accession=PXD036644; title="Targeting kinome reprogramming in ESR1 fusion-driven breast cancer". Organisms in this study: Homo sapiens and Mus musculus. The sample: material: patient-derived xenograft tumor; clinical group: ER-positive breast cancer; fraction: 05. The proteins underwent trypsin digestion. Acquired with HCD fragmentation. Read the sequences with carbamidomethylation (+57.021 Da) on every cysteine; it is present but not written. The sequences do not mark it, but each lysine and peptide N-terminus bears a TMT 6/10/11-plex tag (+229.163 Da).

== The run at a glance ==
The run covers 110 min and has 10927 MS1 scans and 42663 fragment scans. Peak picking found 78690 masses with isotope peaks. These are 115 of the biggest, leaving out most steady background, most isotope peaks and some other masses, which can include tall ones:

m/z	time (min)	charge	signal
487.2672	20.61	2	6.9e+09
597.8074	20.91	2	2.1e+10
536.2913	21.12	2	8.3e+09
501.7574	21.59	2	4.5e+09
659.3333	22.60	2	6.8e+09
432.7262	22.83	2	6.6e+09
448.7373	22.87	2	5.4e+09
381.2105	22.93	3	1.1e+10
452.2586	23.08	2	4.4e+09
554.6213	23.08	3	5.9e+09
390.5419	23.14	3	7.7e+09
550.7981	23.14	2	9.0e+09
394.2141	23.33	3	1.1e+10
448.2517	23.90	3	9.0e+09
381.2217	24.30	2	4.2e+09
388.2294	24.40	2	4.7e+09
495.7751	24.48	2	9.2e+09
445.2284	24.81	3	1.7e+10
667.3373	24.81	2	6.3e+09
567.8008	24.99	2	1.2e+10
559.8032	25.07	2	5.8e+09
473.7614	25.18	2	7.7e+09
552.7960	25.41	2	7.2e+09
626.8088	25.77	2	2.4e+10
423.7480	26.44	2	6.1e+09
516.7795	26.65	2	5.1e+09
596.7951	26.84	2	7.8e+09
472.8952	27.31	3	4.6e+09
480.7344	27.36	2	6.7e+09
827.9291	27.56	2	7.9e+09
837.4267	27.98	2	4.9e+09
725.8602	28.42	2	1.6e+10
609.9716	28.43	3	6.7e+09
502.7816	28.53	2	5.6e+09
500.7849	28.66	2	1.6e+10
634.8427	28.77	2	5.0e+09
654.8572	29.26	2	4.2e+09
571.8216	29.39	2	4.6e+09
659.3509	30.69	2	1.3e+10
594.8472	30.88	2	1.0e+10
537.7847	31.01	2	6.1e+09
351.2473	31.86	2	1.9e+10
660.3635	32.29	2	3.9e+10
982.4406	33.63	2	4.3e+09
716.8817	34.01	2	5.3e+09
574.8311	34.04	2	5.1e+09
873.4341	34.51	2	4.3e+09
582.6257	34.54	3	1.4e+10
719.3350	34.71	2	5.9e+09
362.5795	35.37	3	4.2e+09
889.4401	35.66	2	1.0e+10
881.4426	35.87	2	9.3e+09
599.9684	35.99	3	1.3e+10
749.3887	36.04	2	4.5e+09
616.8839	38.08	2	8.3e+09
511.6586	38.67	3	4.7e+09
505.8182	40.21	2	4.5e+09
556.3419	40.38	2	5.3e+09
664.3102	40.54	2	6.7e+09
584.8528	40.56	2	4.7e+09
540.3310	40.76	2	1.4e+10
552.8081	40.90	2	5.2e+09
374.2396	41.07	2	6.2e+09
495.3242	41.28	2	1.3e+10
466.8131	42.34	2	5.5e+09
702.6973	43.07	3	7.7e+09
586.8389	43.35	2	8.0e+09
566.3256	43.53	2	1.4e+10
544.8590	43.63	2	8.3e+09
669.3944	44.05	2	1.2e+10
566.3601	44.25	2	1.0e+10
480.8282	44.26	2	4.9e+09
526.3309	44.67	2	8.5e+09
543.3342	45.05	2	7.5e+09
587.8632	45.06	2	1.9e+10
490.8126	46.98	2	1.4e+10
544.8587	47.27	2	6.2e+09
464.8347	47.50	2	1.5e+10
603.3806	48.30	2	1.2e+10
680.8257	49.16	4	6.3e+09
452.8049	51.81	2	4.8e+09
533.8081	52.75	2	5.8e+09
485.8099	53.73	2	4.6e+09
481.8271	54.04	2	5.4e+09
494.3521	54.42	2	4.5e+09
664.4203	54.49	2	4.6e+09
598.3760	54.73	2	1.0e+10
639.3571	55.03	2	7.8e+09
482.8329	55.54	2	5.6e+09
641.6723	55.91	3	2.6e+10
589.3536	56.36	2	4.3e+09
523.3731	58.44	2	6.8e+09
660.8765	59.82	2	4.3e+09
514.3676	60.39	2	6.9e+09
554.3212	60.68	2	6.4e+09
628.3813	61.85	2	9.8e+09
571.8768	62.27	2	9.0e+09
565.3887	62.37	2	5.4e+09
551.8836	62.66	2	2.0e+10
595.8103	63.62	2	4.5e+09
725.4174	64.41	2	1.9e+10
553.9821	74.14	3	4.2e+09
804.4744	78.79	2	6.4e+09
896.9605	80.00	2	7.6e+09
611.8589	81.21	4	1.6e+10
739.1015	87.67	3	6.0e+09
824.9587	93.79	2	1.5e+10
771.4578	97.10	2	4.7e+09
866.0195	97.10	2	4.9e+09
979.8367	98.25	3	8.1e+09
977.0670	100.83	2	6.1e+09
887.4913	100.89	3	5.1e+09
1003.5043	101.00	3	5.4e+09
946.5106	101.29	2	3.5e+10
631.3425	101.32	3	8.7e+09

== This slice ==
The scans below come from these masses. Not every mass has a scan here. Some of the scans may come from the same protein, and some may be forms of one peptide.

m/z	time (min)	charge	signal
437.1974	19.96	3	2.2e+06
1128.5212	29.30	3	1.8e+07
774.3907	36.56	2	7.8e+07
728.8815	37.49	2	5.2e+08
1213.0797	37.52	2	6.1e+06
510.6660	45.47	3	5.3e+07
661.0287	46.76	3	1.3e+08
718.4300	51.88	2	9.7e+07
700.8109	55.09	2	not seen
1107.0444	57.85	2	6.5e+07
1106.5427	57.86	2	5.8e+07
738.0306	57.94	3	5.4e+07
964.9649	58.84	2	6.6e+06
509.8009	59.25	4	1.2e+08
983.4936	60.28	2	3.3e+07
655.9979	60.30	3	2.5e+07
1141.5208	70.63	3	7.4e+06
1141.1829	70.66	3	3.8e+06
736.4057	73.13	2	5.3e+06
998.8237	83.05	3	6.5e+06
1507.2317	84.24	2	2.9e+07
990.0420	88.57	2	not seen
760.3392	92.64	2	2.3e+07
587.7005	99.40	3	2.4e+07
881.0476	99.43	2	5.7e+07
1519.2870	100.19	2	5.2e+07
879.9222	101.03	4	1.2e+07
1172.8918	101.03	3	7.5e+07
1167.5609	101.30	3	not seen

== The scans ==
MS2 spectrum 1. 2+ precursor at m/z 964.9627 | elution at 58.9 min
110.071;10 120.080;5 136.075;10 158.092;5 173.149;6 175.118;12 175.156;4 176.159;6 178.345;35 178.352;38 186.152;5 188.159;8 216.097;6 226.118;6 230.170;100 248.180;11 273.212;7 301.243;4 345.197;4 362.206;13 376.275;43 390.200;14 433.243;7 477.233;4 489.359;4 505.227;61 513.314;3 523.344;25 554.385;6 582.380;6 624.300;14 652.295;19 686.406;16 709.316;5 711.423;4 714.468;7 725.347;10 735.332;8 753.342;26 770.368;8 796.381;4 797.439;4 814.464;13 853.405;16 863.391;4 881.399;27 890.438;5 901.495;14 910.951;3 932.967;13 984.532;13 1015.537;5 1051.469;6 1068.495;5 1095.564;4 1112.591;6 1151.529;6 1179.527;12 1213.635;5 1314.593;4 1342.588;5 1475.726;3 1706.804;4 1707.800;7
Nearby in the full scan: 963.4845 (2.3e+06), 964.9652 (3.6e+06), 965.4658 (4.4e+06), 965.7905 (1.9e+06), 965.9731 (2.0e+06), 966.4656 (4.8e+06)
Fragment ions: 376.275 (y1 +K), 523.344 (y2 +F), 686.406 (y3 +Y), 814.464 (y4 +Q), 901.495 (y5 +S), 770.368 (y10^2), 390.200 (b1 +C), 505.227 (b2 +D), 652.295 (b3 +F), 753.342 (b4 +T), 881.399 (b5 +Q), 797.439 (y4-17), 984.532 (y6-64), 1112.591 (y7-64), 1213.635 (y8-64), 1475.726 (y10-64), 735.332 (b4-18), 863.391 (b5-18), 1051.469 (b7-64), 1179.527 (b8-64), 1342.588 (b9-64), 362.206 (a1), 477.233 (a2), 624.300 (a3), 725.347 (a4), 853.405 (a5), 932.967 (prec-64^2), 216.097 (internal-SQ), 120.080 (imm(F)), 136.075 (imm(Y)), 230.170 (intact tag)
Interpretation: CDFTQM[+15.9949]SQYFK - 0.99
Protein: DNA topoisomerase 1 (TOP1, P11387)

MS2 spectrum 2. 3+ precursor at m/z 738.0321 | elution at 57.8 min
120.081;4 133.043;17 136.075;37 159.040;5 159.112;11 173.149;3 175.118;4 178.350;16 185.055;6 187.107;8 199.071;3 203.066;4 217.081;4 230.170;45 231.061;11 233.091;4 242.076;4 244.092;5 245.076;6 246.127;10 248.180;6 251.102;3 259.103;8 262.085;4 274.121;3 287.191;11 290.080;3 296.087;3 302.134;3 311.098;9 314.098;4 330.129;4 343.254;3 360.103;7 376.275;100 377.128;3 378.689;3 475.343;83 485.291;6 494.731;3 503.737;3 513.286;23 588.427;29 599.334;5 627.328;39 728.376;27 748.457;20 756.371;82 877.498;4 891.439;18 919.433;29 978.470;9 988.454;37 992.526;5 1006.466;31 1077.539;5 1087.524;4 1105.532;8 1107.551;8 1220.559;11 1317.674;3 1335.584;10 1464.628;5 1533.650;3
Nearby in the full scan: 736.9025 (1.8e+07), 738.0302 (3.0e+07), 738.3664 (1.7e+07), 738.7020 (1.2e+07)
Fragment ions: 376.275 (y1 +K), 475.343 (y2 +V), 588.427 (y3 +L), 748.457 (y4 +C), 877.498 (y5 +E), 992.526 (y6 +D), 1107.551 (y7 +D), 287.191 (b1 +G), 513.286 (b3 +PE), 627.328 (b4 +N), 756.371 (b5 +E), 919.433 (b6 +Y), 1006.466 (b7 +S), 1105.532 (b8 +V), 1220.559 (b9 +D), 1335.584 (b10 +D), 1464.628 (b11 +E), 988.454 (b7-18), 1087.524 (b8-18), 485.291 (a3), 599.334 (a4), 728.376 (a5), 891.439 (a6), 978.470 (a7), 1077.539 (a8), 159.112 (internal-SV-28), 187.107 (internal-SV), 203.066 (internal-DD-28), 217.081 (internal-DE-28), 231.061 (internal-DD), 233.091 (internal-YS-18), 244.092 (internal-EN), 245.076 (internal-DE), 246.127 (internal-CL-28), 251.102 (internal-YS), 262.085 (internal-EC-28), 274.121 (internal-CL), 290.080 (internal-EC), 302.134 (internal-SVD), 330.129 (internal-VDD), 360.103 (internal-DDE), 133.043 (imm(C(cam))), 136.075 (imm(Y)), 230.170 (intact tag)
Interpretation: GPENEYSVDDECLVK - 0.99
Protein: Tetratricopeptide repeat protein 39A (TTC39A, Q5SRH9)

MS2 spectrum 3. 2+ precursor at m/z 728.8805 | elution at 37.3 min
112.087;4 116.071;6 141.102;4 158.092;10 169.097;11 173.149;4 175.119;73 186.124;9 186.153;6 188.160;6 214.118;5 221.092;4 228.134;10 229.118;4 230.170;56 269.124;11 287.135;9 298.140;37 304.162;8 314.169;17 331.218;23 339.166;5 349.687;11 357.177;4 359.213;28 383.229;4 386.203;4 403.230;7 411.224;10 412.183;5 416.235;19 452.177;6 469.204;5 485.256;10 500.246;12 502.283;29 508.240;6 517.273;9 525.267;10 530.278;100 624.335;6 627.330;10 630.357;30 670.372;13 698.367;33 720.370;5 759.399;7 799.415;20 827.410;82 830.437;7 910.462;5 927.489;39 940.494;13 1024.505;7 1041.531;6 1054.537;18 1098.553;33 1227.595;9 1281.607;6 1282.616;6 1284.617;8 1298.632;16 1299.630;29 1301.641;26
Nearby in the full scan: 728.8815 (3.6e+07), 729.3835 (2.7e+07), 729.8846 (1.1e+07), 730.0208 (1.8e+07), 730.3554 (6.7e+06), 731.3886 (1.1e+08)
Fragment ions: 175.119 (y1 +R), 304.162 (y2 +E), 403.230 (y3 +V), 517.273 (y4 +N), 630.357 (y5 +I), 759.399 (y6 +E), 830.437 (y7 +A), 927.489 (y8 +P), 1041.531 (y9 +N), 1098.553 (y10 +G), 359.213 (b1 +E), 416.235 (b2 +G), 530.278 (b3 +N), 627.330 (b4 +P), 698.367 (b5 +A), 827.410 (b6 +E), 940.494 (b7 +I), 1054.537 (b8 +N), 158.092 (y1-17), 287.135 (y2-17), 386.203 (y3-17), 500.246 (y4-17), 910.462 (y8-17), 1024.505 (y9-17), 331.218 (a1), 502.283 (a3), 670.372 (a5), 799.415 (a6), 720.370 (prec-17^2), 141.102 (internal-PA-28), 169.097 (internal-PA), 186.124 (internal-NV-28), 214.118 (internal-NV), 228.134 (internal-IN), 229.118 (internal-VE), 269.124 (internal-GNP), 298.140 (internal-PAE), 314.169 (internal-AEI), 339.166 (internal-EIN-18), 357.177 (internal-EIN), 411.224 (internal-PAEI), 412.183 (internal-NPAE), 525.267 (internal-PAEIN), 624.335 (internal-PAEINV), 112.087 (imm(R-17)), 230.170 (intact tag)
Interpretation: EGNPAEINVER - 0.99
Protein: Serrate RNA effector molecule homolog (SRRT, Q9BXP5)

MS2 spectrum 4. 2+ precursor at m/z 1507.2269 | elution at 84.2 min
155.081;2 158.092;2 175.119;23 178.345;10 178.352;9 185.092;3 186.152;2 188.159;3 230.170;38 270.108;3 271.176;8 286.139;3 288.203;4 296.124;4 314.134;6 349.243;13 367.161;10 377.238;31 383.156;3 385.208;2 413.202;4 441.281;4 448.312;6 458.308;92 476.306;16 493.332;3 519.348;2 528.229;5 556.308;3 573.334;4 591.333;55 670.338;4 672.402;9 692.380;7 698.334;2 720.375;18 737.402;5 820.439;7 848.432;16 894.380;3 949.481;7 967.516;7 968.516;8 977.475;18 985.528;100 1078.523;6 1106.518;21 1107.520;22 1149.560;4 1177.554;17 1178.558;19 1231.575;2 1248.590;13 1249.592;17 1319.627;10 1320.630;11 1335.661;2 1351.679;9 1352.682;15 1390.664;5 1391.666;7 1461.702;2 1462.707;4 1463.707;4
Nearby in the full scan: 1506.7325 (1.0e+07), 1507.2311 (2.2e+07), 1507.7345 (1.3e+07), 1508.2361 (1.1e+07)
Fragment ions: 175.119 (y1 +R), 288.203 (y2 +L), 458.308 (y4 +GL), 573.334 (y5 +D), 672.402 (y6 +V), 985.528 (y9 +PSE), 1351.679 (y13), 377.238 (b1 +F), 476.306 (b2 +V), 591.333 (b3 +D), 720.375 (b4 +E), 848.432 (b5 +Q), 977.475 (b6 +E), 1106.518 (b7 +E), 1177.554 (b8 +A), 1248.590 (b9 +A), 1319.627 (b10 +A), 1390.664 (b11 +A), 1461.702 (b12 +A), 158.092 (y1-17), 271.176 (y2-17), 441.281 (y4-17), 556.308 (y5-17), 967.516 (y9-18), 1462.707 (y14-18), 1463.707 (y14-17), 1231.575 (b9-17), 349.243 (a1), 448.312 (a2), 692.380 (a4), 820.439 (a5), 949.481 (a6), 1078.523 (a7), 1149.560 (a8), 155.081 (internal-PG), 185.092 (internal-PS), 270.108 (internal-GPD), 286.139 (internal-DGL), 296.124 (internal-PSE-18), 314.134 (internal-PSE), 367.161 (internal-PGPD), 385.208 (internal-VDGL), 413.202 (internal-PSEV), 528.229 (internal-PSEVD), 230.170 (intact tag), 968.516 (y9-18+i), 1107.520 (b7+i), 1178.558 (b8+i), 1249.592 (b9+i), 1320.630 (b10+i), 1352.682 (y13+i), 1391.666 (b11+i)
Interpretation: FVDEQEEAAAAAAEPGPDPSEVDGLLR via the M+1 peak - 0.99
Protein: Actin-related protein 2/3 complex subunit 5-like protein (ARPC5L, Q9BPX5)

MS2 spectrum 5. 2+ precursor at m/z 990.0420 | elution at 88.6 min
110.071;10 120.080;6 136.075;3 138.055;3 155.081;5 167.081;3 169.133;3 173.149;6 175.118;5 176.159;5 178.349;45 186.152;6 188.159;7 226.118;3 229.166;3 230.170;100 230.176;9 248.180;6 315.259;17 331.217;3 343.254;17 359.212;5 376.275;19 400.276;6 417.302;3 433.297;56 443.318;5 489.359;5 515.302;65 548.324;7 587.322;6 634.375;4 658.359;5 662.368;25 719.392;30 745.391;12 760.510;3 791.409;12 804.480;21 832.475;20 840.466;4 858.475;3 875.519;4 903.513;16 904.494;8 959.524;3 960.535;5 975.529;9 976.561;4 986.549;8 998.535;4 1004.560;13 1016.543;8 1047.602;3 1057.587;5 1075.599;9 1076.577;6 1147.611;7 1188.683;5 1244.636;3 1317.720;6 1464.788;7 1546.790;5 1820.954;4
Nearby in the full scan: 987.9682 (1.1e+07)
Fragment ions: 376.275 (y1 +K), 433.297 (y2 +G), 548.324 (y3 +D), 791.409 (y5 +EN), 904.494 (y6 +L), 975.529 (y7 +A), 1076.577 (y8 +T), 1147.611 (y9 +A), 1464.788 (y12 +FGL), 343.254 (b1 +I), 400.276 (b2 +G), 515.302 (b3 +D), 662.368 (b4 +F), 719.392 (b5 +G), 832.475 (b6 +L), 903.513 (b7 +A), 1004.560 (b8 +T), 1075.599 (b9 +A), 1188.683 (b10 +L), 1317.720 (b11 +E), 1546.790 (b13 +ND), 986.549 (b8-18), 1057.587 (b9-18), 315.259 (a1), 634.375 (a4), 804.480 (a6), 875.519 (a7), 976.561 (a8), 1047.602 (a9), 120.080 (imm(F)), 230.170 (intact tag)
Interpretation: IGDFGLATALENDGK - 0.99
Protein: Interferon-induced, double-stranded RNA-activated protein kinase (Eif2ak2, Q03963, Mus musculus)

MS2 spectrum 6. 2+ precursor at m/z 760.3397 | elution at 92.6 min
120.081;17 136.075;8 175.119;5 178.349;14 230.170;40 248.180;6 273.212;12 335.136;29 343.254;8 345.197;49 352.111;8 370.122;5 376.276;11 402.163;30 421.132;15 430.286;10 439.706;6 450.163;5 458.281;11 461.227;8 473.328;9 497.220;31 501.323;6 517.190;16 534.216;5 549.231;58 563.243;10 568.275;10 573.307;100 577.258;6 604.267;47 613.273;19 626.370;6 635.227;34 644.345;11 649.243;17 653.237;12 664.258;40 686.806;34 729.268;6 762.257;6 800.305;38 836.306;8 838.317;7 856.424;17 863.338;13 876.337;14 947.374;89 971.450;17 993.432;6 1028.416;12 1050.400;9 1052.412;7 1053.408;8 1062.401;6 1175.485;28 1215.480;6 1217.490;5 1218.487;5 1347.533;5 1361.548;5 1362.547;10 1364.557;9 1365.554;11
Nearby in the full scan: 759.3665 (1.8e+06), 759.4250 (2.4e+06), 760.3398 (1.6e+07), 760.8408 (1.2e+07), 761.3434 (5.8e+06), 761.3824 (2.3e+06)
Fragment ions: 450.163 (y3 +D[+21.9819]FF), 549.231 (y4 +V), 664.258 (y5 +D), 876.337 (y7 +PD), 947.374 (y8 +A), 1062.401 (y9 +D), 1175.485 (y10 +L), 345.197 (b1 +D), 458.281 (b2 +L), 573.307 (b3 +D), 644.345 (b4 +A), 856.424 (b6 +PD), 971.450 (b7 +D), 430.286 (a2), 352.111 (internal-DVD[+21.9819]), 120.081 (imm(F)), 230.170 (intact tag)
Interpretation: DLDAPDDVDFF with a sodium ion in place of a proton (+21.982 Da); the site is not settled - 0.90
Protein: Serrate RNA effector molecule homolog (SRRT, Q9BXP5)

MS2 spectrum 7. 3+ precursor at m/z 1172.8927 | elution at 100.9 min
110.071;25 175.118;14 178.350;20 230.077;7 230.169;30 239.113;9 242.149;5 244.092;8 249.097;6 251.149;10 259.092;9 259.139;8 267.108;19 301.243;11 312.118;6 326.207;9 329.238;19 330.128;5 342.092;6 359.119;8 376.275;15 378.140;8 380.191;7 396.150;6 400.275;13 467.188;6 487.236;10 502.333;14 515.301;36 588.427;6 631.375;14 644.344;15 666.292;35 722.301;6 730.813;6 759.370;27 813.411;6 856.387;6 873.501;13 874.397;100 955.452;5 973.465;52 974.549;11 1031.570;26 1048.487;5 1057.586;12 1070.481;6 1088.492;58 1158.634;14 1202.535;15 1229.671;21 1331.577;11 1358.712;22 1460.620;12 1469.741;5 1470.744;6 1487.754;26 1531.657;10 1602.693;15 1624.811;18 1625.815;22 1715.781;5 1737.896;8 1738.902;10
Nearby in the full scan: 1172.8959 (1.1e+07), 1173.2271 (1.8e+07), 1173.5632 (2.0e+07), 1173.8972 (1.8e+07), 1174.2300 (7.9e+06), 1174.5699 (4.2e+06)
Fragment ions: 175.118 (y1 +R), 502.333 (y4 +LLT), 631.375 (y5 +E), 873.501 (y7 +IE), 974.549 (y8 +T), 329.238 (b1 +V), 400.275 (b2 +A), 515.301 (b3 +D), 644.344 (b4 +E), 759.370 (b5 +D), 874.397 (b6 +D), 973.465 (b7 +V), 1088.492 (b8 +D), 1202.535 (b9 +N), 1331.577 (b10 +E), 1460.620 (b11 +E), 1531.657 (b12 +A), 1602.693 (b13 +A), 1715.781 (b14 +L), 259.139 (y2-17), 1057.586 (y9-64), 1158.634 (y10-64), 1229.671 (y11-64), 1358.712 (y12-64), 1487.754 (y13-64), 1624.811 (y14-64), 1737.896 (y15-64), 856.387 (b6-18), 955.452 (b7-18), 1070.481 (b8-18), 301.243 (a1), 230.077 (internal-DN), 239.113 (internal-HE-28), 244.092 (internal-NE), 249.097 (internal-HE-18), 251.149 (internal-LH), 259.092 (internal-EE), 267.108 (internal-HE), 330.128 (internal-DDV), 359.119 (internal-DNE), 378.140 (internal-HEE-18), 380.191 (internal-LHE), 396.150 (internal-HEE), 467.188 (internal-HEEA), 110.071 (imm(H)), 230.169 (intact tag), 1625.815 (y14-64+i), 1738.902 (y15-64+i)
Interpretation: VADEDDVDNEEAALLHEEATM[+15.9949]TIEELLTR - 0.99
Protein: Protein phosphatase 1G (PPM1G, O15355)

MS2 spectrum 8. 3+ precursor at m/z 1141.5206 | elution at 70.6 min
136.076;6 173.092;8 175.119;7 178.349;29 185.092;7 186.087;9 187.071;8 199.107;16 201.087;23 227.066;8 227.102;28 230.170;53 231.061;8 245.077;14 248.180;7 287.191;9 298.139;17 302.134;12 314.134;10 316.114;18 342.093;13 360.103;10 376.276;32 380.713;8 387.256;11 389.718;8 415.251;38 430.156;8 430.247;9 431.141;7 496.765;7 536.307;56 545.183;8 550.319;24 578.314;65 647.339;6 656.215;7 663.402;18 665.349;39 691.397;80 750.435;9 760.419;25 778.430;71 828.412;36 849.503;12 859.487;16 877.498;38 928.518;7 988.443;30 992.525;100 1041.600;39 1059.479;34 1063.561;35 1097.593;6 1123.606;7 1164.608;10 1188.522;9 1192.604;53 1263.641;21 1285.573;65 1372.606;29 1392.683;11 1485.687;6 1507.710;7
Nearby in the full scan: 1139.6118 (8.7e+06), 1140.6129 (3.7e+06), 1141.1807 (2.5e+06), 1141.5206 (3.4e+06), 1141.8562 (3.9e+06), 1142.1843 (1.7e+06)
Fragment ions: 376.276 (y1 +K), 536.307 (y2 +C), 665.349 (y3 +E), 828.412 (y4 +Y), 988.443 (y5 +C), 1059.479 (y6 +A), 1188.522 (y7 +E), 1285.573 (y8 +P), 1372.606 (y9 +S), 1485.687 (y10 +L), 287.191 (b1 +G), 415.251 (b2 +Q), 578.314 (b3 +Y), 691.397 (b4 +L), 778.430 (b5 +S), 877.498 (b6 +V), 992.525 (b7 +D), 1063.561 (b8 +A), 1192.604 (b9 +E), 1263.641 (b10 +A), 1392.683 (b11 +E), 1507.710 (b12 +D), 647.339 (y3-18), 760.419 (b5-18), 859.487 (b6-18), 387.256 (a2), 550.319 (a3), 663.402 (a4), 750.435 (a5), 849.503 (a6), 1164.608 (a9), 173.092 (internal-AE-28), 185.092 (internal-SP), 186.087 (internal-NA), 187.071 (internal-DA), 199.107 (internal-PE-28), 201.087 (internal-AE), 227.066 (internal-ED-18), 227.102 (internal-PE), 231.061 (internal-DD), 245.077 (internal-ED), 298.139 (internal-PEA), 302.134 (internal-SVD), 314.134 (internal-SPE), 316.114 (internal-DAE), 342.093 (internal-EDD-18), 360.103 (internal-EDD), 430.156 (internal-DENA), 431.141 (internal-AEDD), 136.076 (imm(Y)), 230.170 (intact tag)
Interpretation: GQYLSVDAEAEDDENALSPEACYECK via the M+1 peak - 0.95
Protein: Fibrillin-2 (Fbn2, Q61555, Mus musculus)

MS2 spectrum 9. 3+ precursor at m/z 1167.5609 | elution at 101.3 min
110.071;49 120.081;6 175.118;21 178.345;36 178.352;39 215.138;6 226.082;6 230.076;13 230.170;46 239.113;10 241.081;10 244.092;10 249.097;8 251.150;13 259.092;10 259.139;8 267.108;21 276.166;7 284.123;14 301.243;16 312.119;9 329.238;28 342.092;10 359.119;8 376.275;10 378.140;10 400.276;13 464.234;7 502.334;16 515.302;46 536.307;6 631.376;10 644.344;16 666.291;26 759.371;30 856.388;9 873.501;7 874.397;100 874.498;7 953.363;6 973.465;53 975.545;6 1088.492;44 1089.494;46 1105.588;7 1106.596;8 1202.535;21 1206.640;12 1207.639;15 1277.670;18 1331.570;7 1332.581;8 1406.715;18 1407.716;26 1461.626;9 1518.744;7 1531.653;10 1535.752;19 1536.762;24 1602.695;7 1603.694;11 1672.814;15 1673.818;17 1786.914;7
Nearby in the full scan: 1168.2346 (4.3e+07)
Against scan 7, the neutral mass is about 16.00 Da lighter. Shared peaks include that scan's b9, b10, b12, b13, y1, y4, y5 and y7.
Fragment ions: 175.118 (y1 +R), 276.166 (y2 +T), 502.334 (y4 +LL), 631.376 (y5 +E), 873.501 (y7 +IE), 1105.588 (y9 +MT), 1206.640 (y10 +T), 1277.670 (y11 +A), 1406.715 (y12 +E), 1535.752 (y13 +E), 1672.814 (y14 +H), 329.238 (b1 +V), 400.276 (b2 +A), 515.302 (b3 +D), 644.344 (b4 +E), 759.371 (b5 +D), 874.397 (b6 +D), 973.465 (b7 +V), 1088.492 (b8 +D), 1202.535 (b9 +N), 1331.570 (b10 +E), 1531.653 (b12 +EA), 1602.695 (b13 +A), 259.139 (y2-17), 1518.744 (y13-17), 856.388 (b6-18), 301.243 (a1), 215.138 (internal-TI), 226.082 (internal-NE-18), 230.076 (internal-DN), 239.113 (internal-HE-28), 241.081 (internal-EE-18), 244.092 (internal-NE), 249.097 (internal-HE-18), 251.150 (internal-LH), 259.092 (internal-EE), 267.108 (internal-HE), 359.119 (internal-DNE), 110.071 (imm(H)), 230.170 (intact tag), 874.498 (y7+i), 1089.494 (b8+i), 1106.596 (y9+i), 1207.639 (y10+i), 1332.581 (b10+i), 1407.716 (y12+i), 1536.762 (y13+i), 1603.694 (b13+i), 1673.818 (y14+i)
Interpretation: VADEDDVDNEEAALLHEEATMTIEELLTR - 0.99
Protein: Protein phosphatase 1G (PPM1G, O15355)

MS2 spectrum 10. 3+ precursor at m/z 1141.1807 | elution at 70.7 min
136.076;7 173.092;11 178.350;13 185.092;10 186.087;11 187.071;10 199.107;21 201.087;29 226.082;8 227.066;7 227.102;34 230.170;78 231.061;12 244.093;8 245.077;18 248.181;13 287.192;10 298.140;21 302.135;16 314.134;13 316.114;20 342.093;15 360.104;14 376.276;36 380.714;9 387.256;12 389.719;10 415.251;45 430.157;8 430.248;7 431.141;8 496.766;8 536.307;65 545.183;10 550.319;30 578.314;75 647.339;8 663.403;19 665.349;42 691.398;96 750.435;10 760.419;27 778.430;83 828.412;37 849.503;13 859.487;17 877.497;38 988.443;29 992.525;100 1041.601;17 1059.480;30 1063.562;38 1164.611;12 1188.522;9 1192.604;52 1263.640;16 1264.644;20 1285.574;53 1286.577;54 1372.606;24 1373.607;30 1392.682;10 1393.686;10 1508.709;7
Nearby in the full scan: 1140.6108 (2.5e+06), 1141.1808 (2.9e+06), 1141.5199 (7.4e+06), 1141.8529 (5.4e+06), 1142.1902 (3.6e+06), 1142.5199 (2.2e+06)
Fragment ions: 376.276 (y1 +K), 536.307 (y2 +C), 665.349 (y3 +E), 828.412 (y4 +Y), 988.443 (y5 +C), 1059.480 (y6 +A), 1188.522 (y7 +E), 1285.574 (y8 +P), 1372.606 (y9 +S), 287.192 (b1 +G), 415.251 (b2 +Q), 578.314 (b3 +Y), 691.398 (b4 +L), 778.430 (b5 +S), 877.497 (b6 +V), 992.525 (b7 +D), 1063.562 (b8 +A), 1192.604 (b9 +E), 1263.640 (b10 +A), 1392.682 (b11 +E), 647.339 (y3-18), 760.419 (b5-18), 859.487 (b6-18), 387.256 (a2), 550.319 (a3), 663.403 (a4), 750.435 (a5), 849.503 (a6), 1164.611 (a9), 173.092 (internal-AE-28), 185.092 (internal-SP), 186.087 (internal-NA), 187.071 (internal-DA), 199.107 (internal-PE-28), 201.087 (internal-AE), 226.082 (internal-EN-18), 227.066 (internal-ED-18), 227.102 (internal-PE), 231.061 (internal-DD), 244.093 (internal-EN), 245.077 (internal-ED), 298.140 (internal-PEA), 302.135 (internal-SVD), 314.134 (internal-SPE), 316.114 (internal-DAE), 342.093 (internal-EDD-18), 360.104 (internal-EDD), 430.157 (internal-DENA), 431.141 (internal-AEDD), 136.076 (imm(Y)), 230.170 (intact tag), 1264.644 (b10+i), 1286.577 (y8+i), 1373.607 (y9+i), 1393.686 (b11+i)
Interpretation: GQYLSVDAEAEDDENALSPEACYECK - 0.99
Protein: Fibrillin-2 (Fbn2, Q61555, Mus musculus)

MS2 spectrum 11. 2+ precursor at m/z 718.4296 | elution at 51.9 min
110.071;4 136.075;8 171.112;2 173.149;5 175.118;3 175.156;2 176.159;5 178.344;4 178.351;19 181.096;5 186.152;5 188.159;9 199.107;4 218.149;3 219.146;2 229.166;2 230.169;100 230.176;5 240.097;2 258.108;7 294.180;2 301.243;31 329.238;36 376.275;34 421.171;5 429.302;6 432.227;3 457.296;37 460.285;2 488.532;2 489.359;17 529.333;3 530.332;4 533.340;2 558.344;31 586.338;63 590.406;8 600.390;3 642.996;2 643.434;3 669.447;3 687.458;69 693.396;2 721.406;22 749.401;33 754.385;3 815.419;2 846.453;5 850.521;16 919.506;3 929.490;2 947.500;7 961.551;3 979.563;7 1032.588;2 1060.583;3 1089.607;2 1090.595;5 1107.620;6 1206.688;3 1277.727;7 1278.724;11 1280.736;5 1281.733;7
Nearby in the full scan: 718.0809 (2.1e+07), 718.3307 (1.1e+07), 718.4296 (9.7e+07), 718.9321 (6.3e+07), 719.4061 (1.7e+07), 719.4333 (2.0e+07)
Fragment ions: 376.275 (y1 +K), 489.359 (y2 +L), 590.406 (y3 +T), 687.458 (y4 +P), 850.521 (y5 +Y), 979.563 (y6 +E), 1107.620 (y7 +Q), 329.238 (b1 +V), 457.296 (b2 +Q), 586.338 (b3 +E), 749.401 (b4 +Y), 846.453 (b5 +P), 947.500 (b6 +T), 1060.583 (b7 +L), 669.447 (y4-18), 961.551 (y6-18), 1089.607 (y7-18), 1090.595 (y7-17), 929.490 (b6-18), 301.243 (a1), 429.302 (a2), 558.344 (a3), 721.406 (a4), 919.506 (a6), 1032.588 (a7), 171.112 (internal-PT-28), 181.096 (internal-PT-18), 199.107 (internal-PT), 240.097 (internal-QE-18), 258.108 (internal-QE), 421.171 (internal-QEY), 136.075 (imm(Y)), 230.169 (intact tag)
Interpretation: VQEYPTLK - 0.99
Protein: E3 ubiquitin-protein transferase MAEA (MAEA, Q7L5Y9)

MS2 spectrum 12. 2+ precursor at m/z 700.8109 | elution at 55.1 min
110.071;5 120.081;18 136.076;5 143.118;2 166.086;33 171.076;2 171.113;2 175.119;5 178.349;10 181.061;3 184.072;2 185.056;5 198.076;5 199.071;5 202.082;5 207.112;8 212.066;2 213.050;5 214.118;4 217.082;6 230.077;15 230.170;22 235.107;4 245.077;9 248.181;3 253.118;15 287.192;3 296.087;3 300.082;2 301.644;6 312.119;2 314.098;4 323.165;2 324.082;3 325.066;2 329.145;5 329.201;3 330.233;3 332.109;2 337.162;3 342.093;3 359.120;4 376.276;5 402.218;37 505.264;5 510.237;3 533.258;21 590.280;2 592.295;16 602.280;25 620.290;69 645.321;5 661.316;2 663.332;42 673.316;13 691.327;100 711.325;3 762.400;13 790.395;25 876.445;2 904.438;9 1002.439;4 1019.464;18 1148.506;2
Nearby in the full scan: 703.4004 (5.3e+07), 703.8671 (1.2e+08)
Fragment ions: 166.086 (y1 +F), 253.118 (y2 +S), 287.192 (b1 +G), 402.218 (b2 +D), 533.258 (b3 +M), 620.290 (b4 +S), 691.327 (b5 +A), 790.395 (b6 +V), 904.438 (b7 +N), 1019.464 (b8 +D), 1148.506 (b9 +E), 235.107 (y2-18), 602.280 (b4-18), 673.316 (b5-18), 1002.439 (b8-17), 505.264 (a3), 592.295 (a4), 663.332 (a5), 762.400 (a6), 876.445 (a7), 143.118 (internal-AV-28), 171.113 (internal-AV), 199.071 (internal-ES-18), 202.082 (internal-ND-28), 214.118 (internal-VN), 217.082 (internal-ES), 230.077 (internal-ND), 245.077 (internal-DE), 314.098 (internal-DES-18), 329.145 (internal-VND), 332.109 (internal-DES), 359.120 (internal-NDE), 120.081 (imm(F)), 230.170 (intact tag)
Interpretation: GDMSAVNDESF - 0.99
Protein: RING1 and YY1-binding protein (RYBP, Q8N488)

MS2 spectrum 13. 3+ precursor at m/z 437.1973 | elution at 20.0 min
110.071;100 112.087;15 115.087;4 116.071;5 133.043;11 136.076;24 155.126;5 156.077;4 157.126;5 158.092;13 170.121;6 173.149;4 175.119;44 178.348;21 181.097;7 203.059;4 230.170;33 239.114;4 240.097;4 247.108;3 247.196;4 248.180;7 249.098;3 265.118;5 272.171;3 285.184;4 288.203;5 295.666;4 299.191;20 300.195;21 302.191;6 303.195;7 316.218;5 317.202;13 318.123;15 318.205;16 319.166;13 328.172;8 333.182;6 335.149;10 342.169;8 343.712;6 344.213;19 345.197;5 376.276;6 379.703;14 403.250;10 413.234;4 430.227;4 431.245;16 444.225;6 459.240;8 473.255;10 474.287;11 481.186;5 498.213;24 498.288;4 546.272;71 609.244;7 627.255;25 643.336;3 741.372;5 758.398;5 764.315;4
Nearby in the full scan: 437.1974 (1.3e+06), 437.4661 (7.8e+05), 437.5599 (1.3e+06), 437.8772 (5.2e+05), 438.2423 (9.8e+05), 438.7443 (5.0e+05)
Fragment ions: 175.119 (y1 +R), 335.149 (y2 +C), 498.213 (y3 +Y), 627.255 (y4 +E), 764.315 (y5 +H), 344.213 (b1 +N), 431.245 (b2 +S), 546.272 (b3 +D), 342.169 (b4^2 +H), 158.092 (y1-17), 318.123 (y2-17), 481.186 (y3-17), 609.244 (y4-18), 413.234 (b2-18), 316.218 (a1), 403.250 (a2), 110.071 (imm(H)), 112.087 (imm(R-17)), 133.043 (imm(C(cam))), 136.076 (imm(Y)), 230.170 (intact tag)
Interpretation: NSDHEYCR - 0.99
Protein: Sentrin-specific protease 5 (SENP5, Q96HI0)

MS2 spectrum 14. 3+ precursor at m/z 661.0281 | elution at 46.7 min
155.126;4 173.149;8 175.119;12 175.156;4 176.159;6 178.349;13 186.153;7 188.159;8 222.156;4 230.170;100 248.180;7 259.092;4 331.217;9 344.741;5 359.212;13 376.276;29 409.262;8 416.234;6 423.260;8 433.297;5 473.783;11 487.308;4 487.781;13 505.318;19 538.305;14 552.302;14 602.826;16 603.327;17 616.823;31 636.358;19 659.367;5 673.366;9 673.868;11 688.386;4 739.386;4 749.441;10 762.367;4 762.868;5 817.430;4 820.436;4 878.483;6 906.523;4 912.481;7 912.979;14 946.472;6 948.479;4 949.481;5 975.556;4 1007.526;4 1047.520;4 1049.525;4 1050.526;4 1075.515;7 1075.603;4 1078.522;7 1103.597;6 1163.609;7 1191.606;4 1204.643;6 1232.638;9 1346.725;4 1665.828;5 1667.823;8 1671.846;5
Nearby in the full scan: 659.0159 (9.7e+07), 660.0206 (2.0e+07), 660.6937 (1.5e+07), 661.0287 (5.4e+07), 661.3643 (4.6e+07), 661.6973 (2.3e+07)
Fragment ions: 376.276 (y1 +K), 505.318 (y2 +E), 636.358 (y3 +M), 749.441 (y4 +L), 878.483 (y5 +E), 1007.526 (y6 +E), 359.212 (b1 +E), 423.260 (b3^2 +KE), 487.781 (b4^2 +E), 1103.597 (b5 +E), 552.302 (b5^2), 1232.638 (b6 +E), 616.823 (b6^2), 673.366 (b7^2 +L), 487.308 (y2-18), 331.217 (a1), 1075.603 (a5), 1204.643 (a6), 230.170 (intact tag), 673.868 (b7^2+i)
Interpretation: EKEEEELMEK - 0.99
Protein: Protein Red (IK, Q13123)

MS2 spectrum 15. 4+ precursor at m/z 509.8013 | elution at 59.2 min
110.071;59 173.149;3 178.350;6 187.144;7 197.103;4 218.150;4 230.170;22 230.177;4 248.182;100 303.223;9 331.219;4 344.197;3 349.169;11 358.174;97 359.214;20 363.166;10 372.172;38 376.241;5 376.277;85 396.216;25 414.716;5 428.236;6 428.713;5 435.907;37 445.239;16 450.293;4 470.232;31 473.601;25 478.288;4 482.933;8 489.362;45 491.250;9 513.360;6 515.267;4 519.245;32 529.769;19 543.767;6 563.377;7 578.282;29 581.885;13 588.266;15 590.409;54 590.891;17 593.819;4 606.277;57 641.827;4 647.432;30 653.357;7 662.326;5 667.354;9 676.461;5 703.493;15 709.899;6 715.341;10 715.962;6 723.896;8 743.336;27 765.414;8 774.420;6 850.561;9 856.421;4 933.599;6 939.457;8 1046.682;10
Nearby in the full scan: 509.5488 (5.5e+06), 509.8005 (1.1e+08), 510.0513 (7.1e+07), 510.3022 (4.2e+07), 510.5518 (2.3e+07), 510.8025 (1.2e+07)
Fragment ions: no assignments
Interpretation: unassigned

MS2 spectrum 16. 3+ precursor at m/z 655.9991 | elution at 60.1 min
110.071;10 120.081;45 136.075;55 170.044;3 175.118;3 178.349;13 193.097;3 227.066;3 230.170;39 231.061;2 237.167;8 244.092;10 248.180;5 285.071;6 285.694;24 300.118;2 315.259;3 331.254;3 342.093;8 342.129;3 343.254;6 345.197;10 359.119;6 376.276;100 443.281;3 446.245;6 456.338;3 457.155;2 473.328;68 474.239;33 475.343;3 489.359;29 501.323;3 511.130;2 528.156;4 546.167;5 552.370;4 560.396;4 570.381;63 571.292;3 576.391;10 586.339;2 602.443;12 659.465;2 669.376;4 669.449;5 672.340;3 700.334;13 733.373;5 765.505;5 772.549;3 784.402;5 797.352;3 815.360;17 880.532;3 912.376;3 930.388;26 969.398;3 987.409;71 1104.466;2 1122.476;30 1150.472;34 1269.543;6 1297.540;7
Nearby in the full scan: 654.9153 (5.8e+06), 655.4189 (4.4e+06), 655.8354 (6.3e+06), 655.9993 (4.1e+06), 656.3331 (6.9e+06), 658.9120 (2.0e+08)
Fragment ions: 376.276 (y1 +K), 473.328 (y2 +P), 237.167 (y2^2), 570.381 (y3 +P), 285.694 (y3^2), 669.449 (y4 +V), 345.197 (b1 +D), 474.239 (b2 +E), 571.292 (b3 +P), 700.334 (b4 +E), 815.360 (b5 +D), 930.388 (b6 +D), 987.409 (b7 +G), 1150.472 (b8 +Y), 1297.540 (b9 +F), 552.370 (y3-18), 797.352 (b5-18), 912.376 (b6-18), 969.398 (b7-18), 446.245 (a2), 672.340 (a4), 1122.476 (a8), 1269.543 (a9), 231.061 (internal-DD), 342.129 (internal-PED), 457.155 (internal-PEDD), 120.081 (imm(F)), 136.075 (imm(Y)), 230.170 (intact tag)
Interpretation: DEPEDDGYFVPPK - 0.99
Protein: DNA topoisomerase 1 (TOP1, P11387)

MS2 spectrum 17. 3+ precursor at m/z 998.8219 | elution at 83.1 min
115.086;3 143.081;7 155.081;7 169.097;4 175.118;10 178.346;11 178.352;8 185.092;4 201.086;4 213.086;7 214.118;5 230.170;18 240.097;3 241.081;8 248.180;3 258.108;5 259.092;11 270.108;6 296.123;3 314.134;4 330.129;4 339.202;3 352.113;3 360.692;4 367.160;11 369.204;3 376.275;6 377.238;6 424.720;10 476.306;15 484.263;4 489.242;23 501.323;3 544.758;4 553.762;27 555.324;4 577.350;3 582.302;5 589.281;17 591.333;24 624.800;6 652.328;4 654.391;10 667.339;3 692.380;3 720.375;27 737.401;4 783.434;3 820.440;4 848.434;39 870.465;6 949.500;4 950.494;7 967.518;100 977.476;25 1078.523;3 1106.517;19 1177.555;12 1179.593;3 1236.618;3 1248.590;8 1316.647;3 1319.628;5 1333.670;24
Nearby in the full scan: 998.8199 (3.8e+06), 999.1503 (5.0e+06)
Fragment ions: 175.118 (y1 +R), 555.324 (y5), 654.391 (y6 +V), 783.434 (y7 +E), 870.465 (y8 +S), 967.518 (y9 +P), 484.263 (y9^2), 1179.593 (y11 +PD), 1236.618 (y12 +G), 1333.670 (y13 +P), 667.339 (y13^2), 377.238 (b1 +F), 476.306 (b2 +V), 591.333 (b3 +D), 720.375 (b4 +E), 848.434 (b5 +Q), 977.476 (b6 +E), 1106.517 (b7 +E), 1177.555 (b8 +A), 1248.590 (b9 +A), 1319.628 (b10 +A), 949.500 (y9-18), 950.494 (y9-17), 1316.647 (y13-17), 692.380 (a4), 820.440 (a5), 1078.523 (a7), 115.086 (internal-AA-28), 143.081 (internal-AA), 155.081 (internal-PG), 185.092 (internal-PS), 201.086 (internal-EA), 213.086 (internal-PD), 214.118 (internal-AAA), 240.097 (internal-EQ-18), 241.081 (internal-EE-18), 258.108 (internal-EQ), 259.092 (internal-EE), 270.108 (internal-GPD), 296.123 (internal-PSE-18), 314.134 (internal-PSE), 330.129 (internal-EEA), 367.160 (internal-PGPD), 230.170 (intact tag)
Interpretation: FVDEQEEAAAAAAEPGPDPSEVD[-18.0106]GLLR - 0.85
Protein: Actin-related protein 2/3 complex subunit 5-like protein (ARPC5L, Q9BPX5)

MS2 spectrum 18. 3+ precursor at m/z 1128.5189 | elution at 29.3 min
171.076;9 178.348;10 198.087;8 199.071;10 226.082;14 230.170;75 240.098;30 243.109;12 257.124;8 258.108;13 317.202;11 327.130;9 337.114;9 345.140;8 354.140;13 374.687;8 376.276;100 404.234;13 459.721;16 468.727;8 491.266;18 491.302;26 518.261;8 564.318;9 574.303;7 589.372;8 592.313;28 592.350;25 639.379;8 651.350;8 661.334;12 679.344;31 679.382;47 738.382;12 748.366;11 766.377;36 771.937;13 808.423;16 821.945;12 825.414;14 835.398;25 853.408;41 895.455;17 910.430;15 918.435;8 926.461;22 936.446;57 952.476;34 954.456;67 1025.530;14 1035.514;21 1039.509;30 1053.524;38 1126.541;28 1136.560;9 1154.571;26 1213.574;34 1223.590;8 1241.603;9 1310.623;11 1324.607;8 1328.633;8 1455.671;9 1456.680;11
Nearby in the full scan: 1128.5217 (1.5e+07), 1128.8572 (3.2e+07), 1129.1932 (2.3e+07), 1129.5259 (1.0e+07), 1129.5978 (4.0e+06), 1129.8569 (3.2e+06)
Fragment ions: 376.276 (y1 +K), 491.302 (y2 +D), 592.350 (y3 +T), 679.382 (y4 +S), 808.423 (y5 +E), 895.455 (y6 +S), 952.476 (y7 +G), 1039.509 (y8 +S), 1126.541 (y9 +S), 1213.574 (y10 +S), 1455.671 (y12 +NQ), 317.202 (b1 +S), 404.234 (b2 +S), 491.266 (b3 +S), 592.313 (b4 +T), 679.344 (b5 +S), 766.377 (b6 +S), 853.408 (b7 +S), 954.456 (b8 +T), 1053.524 (b9 +V), 1154.571 (b10 +T), 1241.603 (b11 +S), 1328.633 (b12 +S), 1324.607 (y11-17), 574.303 (b4-18), 661.334 (b5-18), 748.366 (b6-18), 835.398 (b7-18), 936.446 (b8-18), 1035.514 (b9-18), 1136.560 (b10-18), 1223.590 (b11-18), 1310.623 (b12-18), 564.318 (a4), 651.350 (a5), 738.382 (a6), 825.414 (a7), 926.461 (a8), 1025.530 (a9), 240.098 (internal-EQ-18), 243.109 (internal-QN), 257.124 (internal-QQ), 258.108 (internal-EQ), 327.130 (internal-SEQ-18), 345.140 (internal-SEQ), 230.170 (intact tag), 1456.680 (y12+i)
Interpretation: SSSTSSSTVTSSAGSEQQNQSSSGSESTDK - 0.99
Protein: RING1 and YY1-binding protein (RYBP, Q8N488)

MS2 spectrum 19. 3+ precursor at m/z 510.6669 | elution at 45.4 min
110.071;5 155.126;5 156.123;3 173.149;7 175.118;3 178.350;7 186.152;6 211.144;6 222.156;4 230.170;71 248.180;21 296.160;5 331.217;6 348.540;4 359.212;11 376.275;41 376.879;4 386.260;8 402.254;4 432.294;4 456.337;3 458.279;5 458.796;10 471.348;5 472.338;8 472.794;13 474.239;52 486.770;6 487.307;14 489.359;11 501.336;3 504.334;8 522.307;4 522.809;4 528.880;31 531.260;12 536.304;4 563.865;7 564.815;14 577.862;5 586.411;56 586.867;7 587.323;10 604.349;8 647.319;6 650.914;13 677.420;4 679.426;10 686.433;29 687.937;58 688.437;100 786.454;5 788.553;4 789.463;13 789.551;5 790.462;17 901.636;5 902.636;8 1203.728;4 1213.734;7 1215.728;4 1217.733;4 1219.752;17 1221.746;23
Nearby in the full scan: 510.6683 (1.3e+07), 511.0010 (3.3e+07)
Fragment ions: 376.275 (y1 +K), 489.359 (y2 +L), 586.411 (y3 +P), 472.338 (y4^2 +K), 528.880 (y5^2 +I), 359.212 (b1 +E), 474.239 (b2 +D), 587.323 (b3 +I), 472.794 (b4^2 +K), 577.862 (b6^2 +PL), 471.348 (y2-18), 331.217 (a1), 230.170 (intact tag)
Interpretation: EDIKPLK - 0.99
Protein: DNA topoisomerase 1 (TOP1, P11387)

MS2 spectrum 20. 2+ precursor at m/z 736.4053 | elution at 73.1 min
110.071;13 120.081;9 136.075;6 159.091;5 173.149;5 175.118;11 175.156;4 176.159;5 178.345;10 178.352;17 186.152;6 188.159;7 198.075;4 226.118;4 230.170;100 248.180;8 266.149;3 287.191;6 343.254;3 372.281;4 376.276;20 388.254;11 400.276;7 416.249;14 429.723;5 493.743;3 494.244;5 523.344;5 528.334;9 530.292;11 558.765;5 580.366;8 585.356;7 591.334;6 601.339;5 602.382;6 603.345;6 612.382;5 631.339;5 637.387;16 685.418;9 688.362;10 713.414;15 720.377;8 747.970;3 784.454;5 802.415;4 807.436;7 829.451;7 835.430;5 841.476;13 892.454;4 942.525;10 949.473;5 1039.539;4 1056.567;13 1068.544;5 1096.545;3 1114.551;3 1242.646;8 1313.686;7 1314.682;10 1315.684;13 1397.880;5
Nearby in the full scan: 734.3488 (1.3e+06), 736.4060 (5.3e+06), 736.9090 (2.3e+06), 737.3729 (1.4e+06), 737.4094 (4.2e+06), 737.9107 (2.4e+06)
Fragment ions: 376.276 (y1 +K), 523.344 (y2 +F), 580.366 (y3 +G), 637.387 (y4 +G), 784.454 (y5 +F), 841.476 (y6 +G), 942.525 (y7 +T), 1056.567 (y8 +N), 416.249 (b1 +W), 530.292 (b2 +N), 631.339 (b3 +T), 688.362 (b4 +G), 835.430 (b5 +F), 892.454 (b6 +G), 949.473 (b7 +G), 1096.545 (b8 +F), 1039.539 (y8-17), 388.254 (a1), 603.345 (a3), 807.436 (a5), 1068.544 (a8), 120.081 (imm(F)), 159.091 (imm(W)), 230.170 (intact tag)
Interpretation: WNTGFGGFK - 0.99
Protein: Sentrin-specific protease 5 (SENP5, Q96HI0)

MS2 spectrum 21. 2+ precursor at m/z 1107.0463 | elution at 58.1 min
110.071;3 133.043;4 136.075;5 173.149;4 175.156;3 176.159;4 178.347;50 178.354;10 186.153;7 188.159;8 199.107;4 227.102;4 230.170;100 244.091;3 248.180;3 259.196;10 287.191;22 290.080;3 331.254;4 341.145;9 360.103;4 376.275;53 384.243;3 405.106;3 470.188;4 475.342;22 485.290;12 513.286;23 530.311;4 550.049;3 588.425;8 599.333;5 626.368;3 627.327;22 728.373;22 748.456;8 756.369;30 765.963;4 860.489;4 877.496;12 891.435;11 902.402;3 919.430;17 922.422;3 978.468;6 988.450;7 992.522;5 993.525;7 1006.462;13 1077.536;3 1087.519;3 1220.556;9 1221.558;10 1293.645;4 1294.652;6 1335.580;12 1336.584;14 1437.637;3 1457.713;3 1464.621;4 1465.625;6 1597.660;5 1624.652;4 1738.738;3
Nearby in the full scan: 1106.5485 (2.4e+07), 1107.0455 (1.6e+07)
Fragment ions: 376.275 (y1 +K), 475.342 (y2 +V), 588.425 (y3 +L), 748.456 (y4 +C), 877.496 (y5 +E), 992.522 (y6 +D), 1293.645 (y9 +SVD), 287.191 (b1 +G), 384.243 (b2 +P), 513.286 (b3 +E), 627.327 (b4 +N), 756.369 (b5 +E), 919.430 (b6 +Y), 1006.462 (b7 +S), 1220.556 (b9 +VD), 1335.580 (b10 +D), 1464.621 (b11 +E), 1624.652 (b12 +C), 902.402 (b6-17), 988.450 (b7-18), 1087.519 (b8-18), 259.196 (a1), 485.290 (a3), 599.333 (a4), 728.373 (a5), 891.435 (a6), 978.468 (a7), 199.107 (internal-PE-28), 227.102 (internal-PE), 244.091 (internal-EN), 290.080 (internal-EC), 341.145 (internal-PEN), 360.103 (internal-DDE), 405.106 (internal-DEC), 470.188 (internal-PENE), 133.043 (imm(C(cam))), 136.075 (imm(Y)), 230.170 (intact tag), 993.525 (y6+i), 1221.558 (b9+i), 1294.652 (y9+i), 1336.584 (b10+i), 1465.625 (b11+i)
Interpretation: GPENEYSVDDECLVK via the M+1 peak - 0.99
Protein: Tetratricopeptide repeat protein 39A (TTC39A, Q5SRH9)

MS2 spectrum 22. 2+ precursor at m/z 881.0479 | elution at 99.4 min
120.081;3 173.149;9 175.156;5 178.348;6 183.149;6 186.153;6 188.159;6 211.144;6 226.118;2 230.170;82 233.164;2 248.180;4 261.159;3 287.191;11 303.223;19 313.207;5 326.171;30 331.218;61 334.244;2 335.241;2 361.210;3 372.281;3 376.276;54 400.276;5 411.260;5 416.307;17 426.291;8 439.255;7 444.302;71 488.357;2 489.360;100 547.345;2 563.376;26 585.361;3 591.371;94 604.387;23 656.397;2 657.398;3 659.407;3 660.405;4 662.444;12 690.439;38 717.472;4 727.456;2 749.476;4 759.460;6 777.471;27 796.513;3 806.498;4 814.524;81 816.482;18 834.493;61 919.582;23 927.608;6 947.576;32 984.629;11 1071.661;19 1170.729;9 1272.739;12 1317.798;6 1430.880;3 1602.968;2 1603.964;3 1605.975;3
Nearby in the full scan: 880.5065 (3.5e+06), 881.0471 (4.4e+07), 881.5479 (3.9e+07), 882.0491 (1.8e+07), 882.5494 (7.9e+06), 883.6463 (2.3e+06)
Fragment ions: 376.276 (y1 +K), 489.360 (y2 +I), 604.387 (y3 +D), 717.472 (y4 +L), 814.524 (y5 +P), 927.608 (y6 +L), 984.629 (y7 +G), 1071.661 (y8 +S), 1170.729 (y9 +V), 1317.798 (y10 +F), 659.407 (y10^2), 1430.880 (y11 +L), 331.218 (b1 +T), 444.302 (b2 +L), 591.371 (b3 +F), 690.439 (b4 +V), 777.471 (b5 +S), 834.493 (b6 +G), 947.576 (b7 +L), 1272.739 (b10 +PLD), 796.513 (y5-18), 426.291 (b2-18), 759.460 (b5-18), 816.482 (b6-18), 303.223 (a1), 416.307 (a2), 563.376 (a3), 662.444 (a4), 749.476 (a5), 806.498 (a6), 919.582 (a7), 183.149 (internal-LP-28), 211.144 (internal-LP), 233.164 (internal-LF-28), 261.159 (internal-LF), 326.171 (internal-PLD), 439.255 (internal-LPLD), 120.081 (imm(F)), 230.170 (intact tag)
Interpretation: TLFVSGLPLDIK - 0.99
Protein: RNA-binding protein with multiple splicing (RBPMS, Q93062)

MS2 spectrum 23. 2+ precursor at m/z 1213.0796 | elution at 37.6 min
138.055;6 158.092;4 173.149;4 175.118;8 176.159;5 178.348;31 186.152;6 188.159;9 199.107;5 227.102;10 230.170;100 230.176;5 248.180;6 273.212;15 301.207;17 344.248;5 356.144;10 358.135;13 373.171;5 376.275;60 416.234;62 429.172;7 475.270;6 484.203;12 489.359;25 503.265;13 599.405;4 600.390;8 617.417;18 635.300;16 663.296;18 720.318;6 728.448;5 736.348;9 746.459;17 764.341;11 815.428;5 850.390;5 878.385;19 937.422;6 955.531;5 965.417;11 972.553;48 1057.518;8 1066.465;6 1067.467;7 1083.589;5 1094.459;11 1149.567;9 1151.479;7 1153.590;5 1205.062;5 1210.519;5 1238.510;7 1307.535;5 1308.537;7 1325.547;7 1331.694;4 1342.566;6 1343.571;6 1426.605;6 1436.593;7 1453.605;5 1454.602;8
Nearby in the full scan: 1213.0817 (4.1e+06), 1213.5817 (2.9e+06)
Fragment ions: 376.275 (y1 +K), 489.359 (y2 +L), 617.417 (y3 +Q), 746.459 (y4 +E), 972.553 (y6 +PE), 1331.694 (y10), 301.207 (b1 +A), 416.234 (b2 +D), 503.265 (b3 +S), 663.296 (b4 +C), 764.341 (b5 +T), 878.385 (b6 +N), 965.417 (b7 +S), 1094.459 (b8 +E), 1151.479 (b9 +G), 1238.510 (b10 +S), 1325.547 (b11 +S), 1453.605 (b12 +Q), 599.405 (y3-18), 600.390 (y3-17), 728.448 (y4-18), 955.531 (y6-17), 1083.589 (y7-17), 1307.535 (b11-18), 273.212 (a1), 475.270 (a3), 635.300 (a4), 736.348 (a5), 850.390 (a6), 937.422 (a7), 1066.465 (a8), 1210.519 (a10), 199.107 (internal-PE-28), 227.102 (internal-PE), 356.144 (internal-PEE), 484.203 (internal-QPEE), 230.170 (intact tag), 1067.467 (a8+i), 1454.602 (b12+i)
Interpretation: ADSCTNSEGSSQPEEQLK - 0.99
Protein: Transcription factor 20 (TCF20, Q9UGU0)

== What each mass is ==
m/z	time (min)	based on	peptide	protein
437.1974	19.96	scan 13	NSDHEYCR	SENP5
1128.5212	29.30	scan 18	SSSTSSSTVTSSAGSEQQNQSSSGSESTDK	RYBP
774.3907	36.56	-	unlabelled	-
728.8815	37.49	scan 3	EGNPAEINVER	SRRT
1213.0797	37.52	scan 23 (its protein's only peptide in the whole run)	ADSCTNSEGSSQPEEQLK	TCF20 (rests on one peptide)
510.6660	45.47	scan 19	EDIKPLK	TOP1
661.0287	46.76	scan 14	EKEEEELMEK	IK
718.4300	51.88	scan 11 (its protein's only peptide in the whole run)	VQEYPTLK	MAEA (rests on one peptide)
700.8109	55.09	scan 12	GDMSAVNDESF	RYBP
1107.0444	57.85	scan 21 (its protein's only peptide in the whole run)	GPENEYSVDDECLVK via the M+1 peak	TTC39A (rests on one peptide)
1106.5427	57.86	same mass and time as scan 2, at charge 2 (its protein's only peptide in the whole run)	GPENEYSVDDECLVK	TTC39A (rests on one peptide)
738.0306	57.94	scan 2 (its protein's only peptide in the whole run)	GPENEYSVDDECLVK	TTC39A (rests on one peptide)
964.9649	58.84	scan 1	CDFTQM[+15.9949]SQYFK	TOP1
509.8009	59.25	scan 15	unlabelled	-
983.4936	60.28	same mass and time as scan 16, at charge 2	DEPEDDGYFVPPK	TOP1
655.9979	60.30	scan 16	DEPEDDGYFVPPK	TOP1
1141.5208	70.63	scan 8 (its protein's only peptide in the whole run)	GQYLSVDAEAEDDENALSPEACYECK via the M+1 peak	Fbn2 (rests on one peptide)
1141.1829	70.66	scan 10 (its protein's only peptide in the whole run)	GQYLSVDAEAEDDENALSPEACYECK	Fbn2 (rests on one peptide)
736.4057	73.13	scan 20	WNTGFGGFK	SENP5
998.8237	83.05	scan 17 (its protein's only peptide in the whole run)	FVDEQEEAAAAAAEPGPDPSEVD[-18.0106]GLLR	ARPC5L (rests on one peptide)
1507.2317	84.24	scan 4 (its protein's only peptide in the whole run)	FVDEQEEAAAAAAEPGPDPSEVDGLLR via the M+1 peak	ARPC5L (rests on one peptide)
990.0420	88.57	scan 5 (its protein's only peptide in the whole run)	IGDFGLATALENDGK	Eif2ak2 (rests on one peptide)
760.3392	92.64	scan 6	DLDAPDDVDFF, carrying a sodium ion in place of a proton (+21.982 Da) at an undetermined site	SRRT
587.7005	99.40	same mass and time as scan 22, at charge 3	TLFVSGLPLDIK	RBPMS
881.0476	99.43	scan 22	TLFVSGLPLDIK	RBPMS
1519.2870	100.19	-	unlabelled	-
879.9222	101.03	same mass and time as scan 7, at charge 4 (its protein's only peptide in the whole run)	VADEDDVDNEEAALLHEEATM[+15.9949]TIEELLTR	PPM1G (rests on one peptide)
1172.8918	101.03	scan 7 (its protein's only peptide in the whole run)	VADEDDVDNEEAALLHEEATM[+15.9949]TIEELLTR	PPM1G (rests on one peptide)
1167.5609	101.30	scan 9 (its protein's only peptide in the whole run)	VADEDDVDNEEAALLHEEATMTIEELLTR	PPM1G (rests on one peptide)

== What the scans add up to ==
- Scans 1, 16 and 19: 3 peptides of DNA topoisomerase 1 (TOP1, P11387). These scans cover residues 118-137 and 300-310 of its 765 residues.
- Scans 3 and 6: 2 peptides of Serrate RNA effector molecule homolog (SRRT, Q9BXP5). These scans cover residues 591-601 and 866-876 of its 876 residues.
- Scans 12 and 18: 2 peptides of RING1 and YY1-binding protein (RYBP, Q8N488). These scans cover residues 179-208 and 218-228 of its 228 residues.
- Scans 13 and 20: 2 peptides of Sentrin-specific protease 5 (SENP5, Q96HI0). These scans cover residues 21-29 and 125-132 of its 755 residues.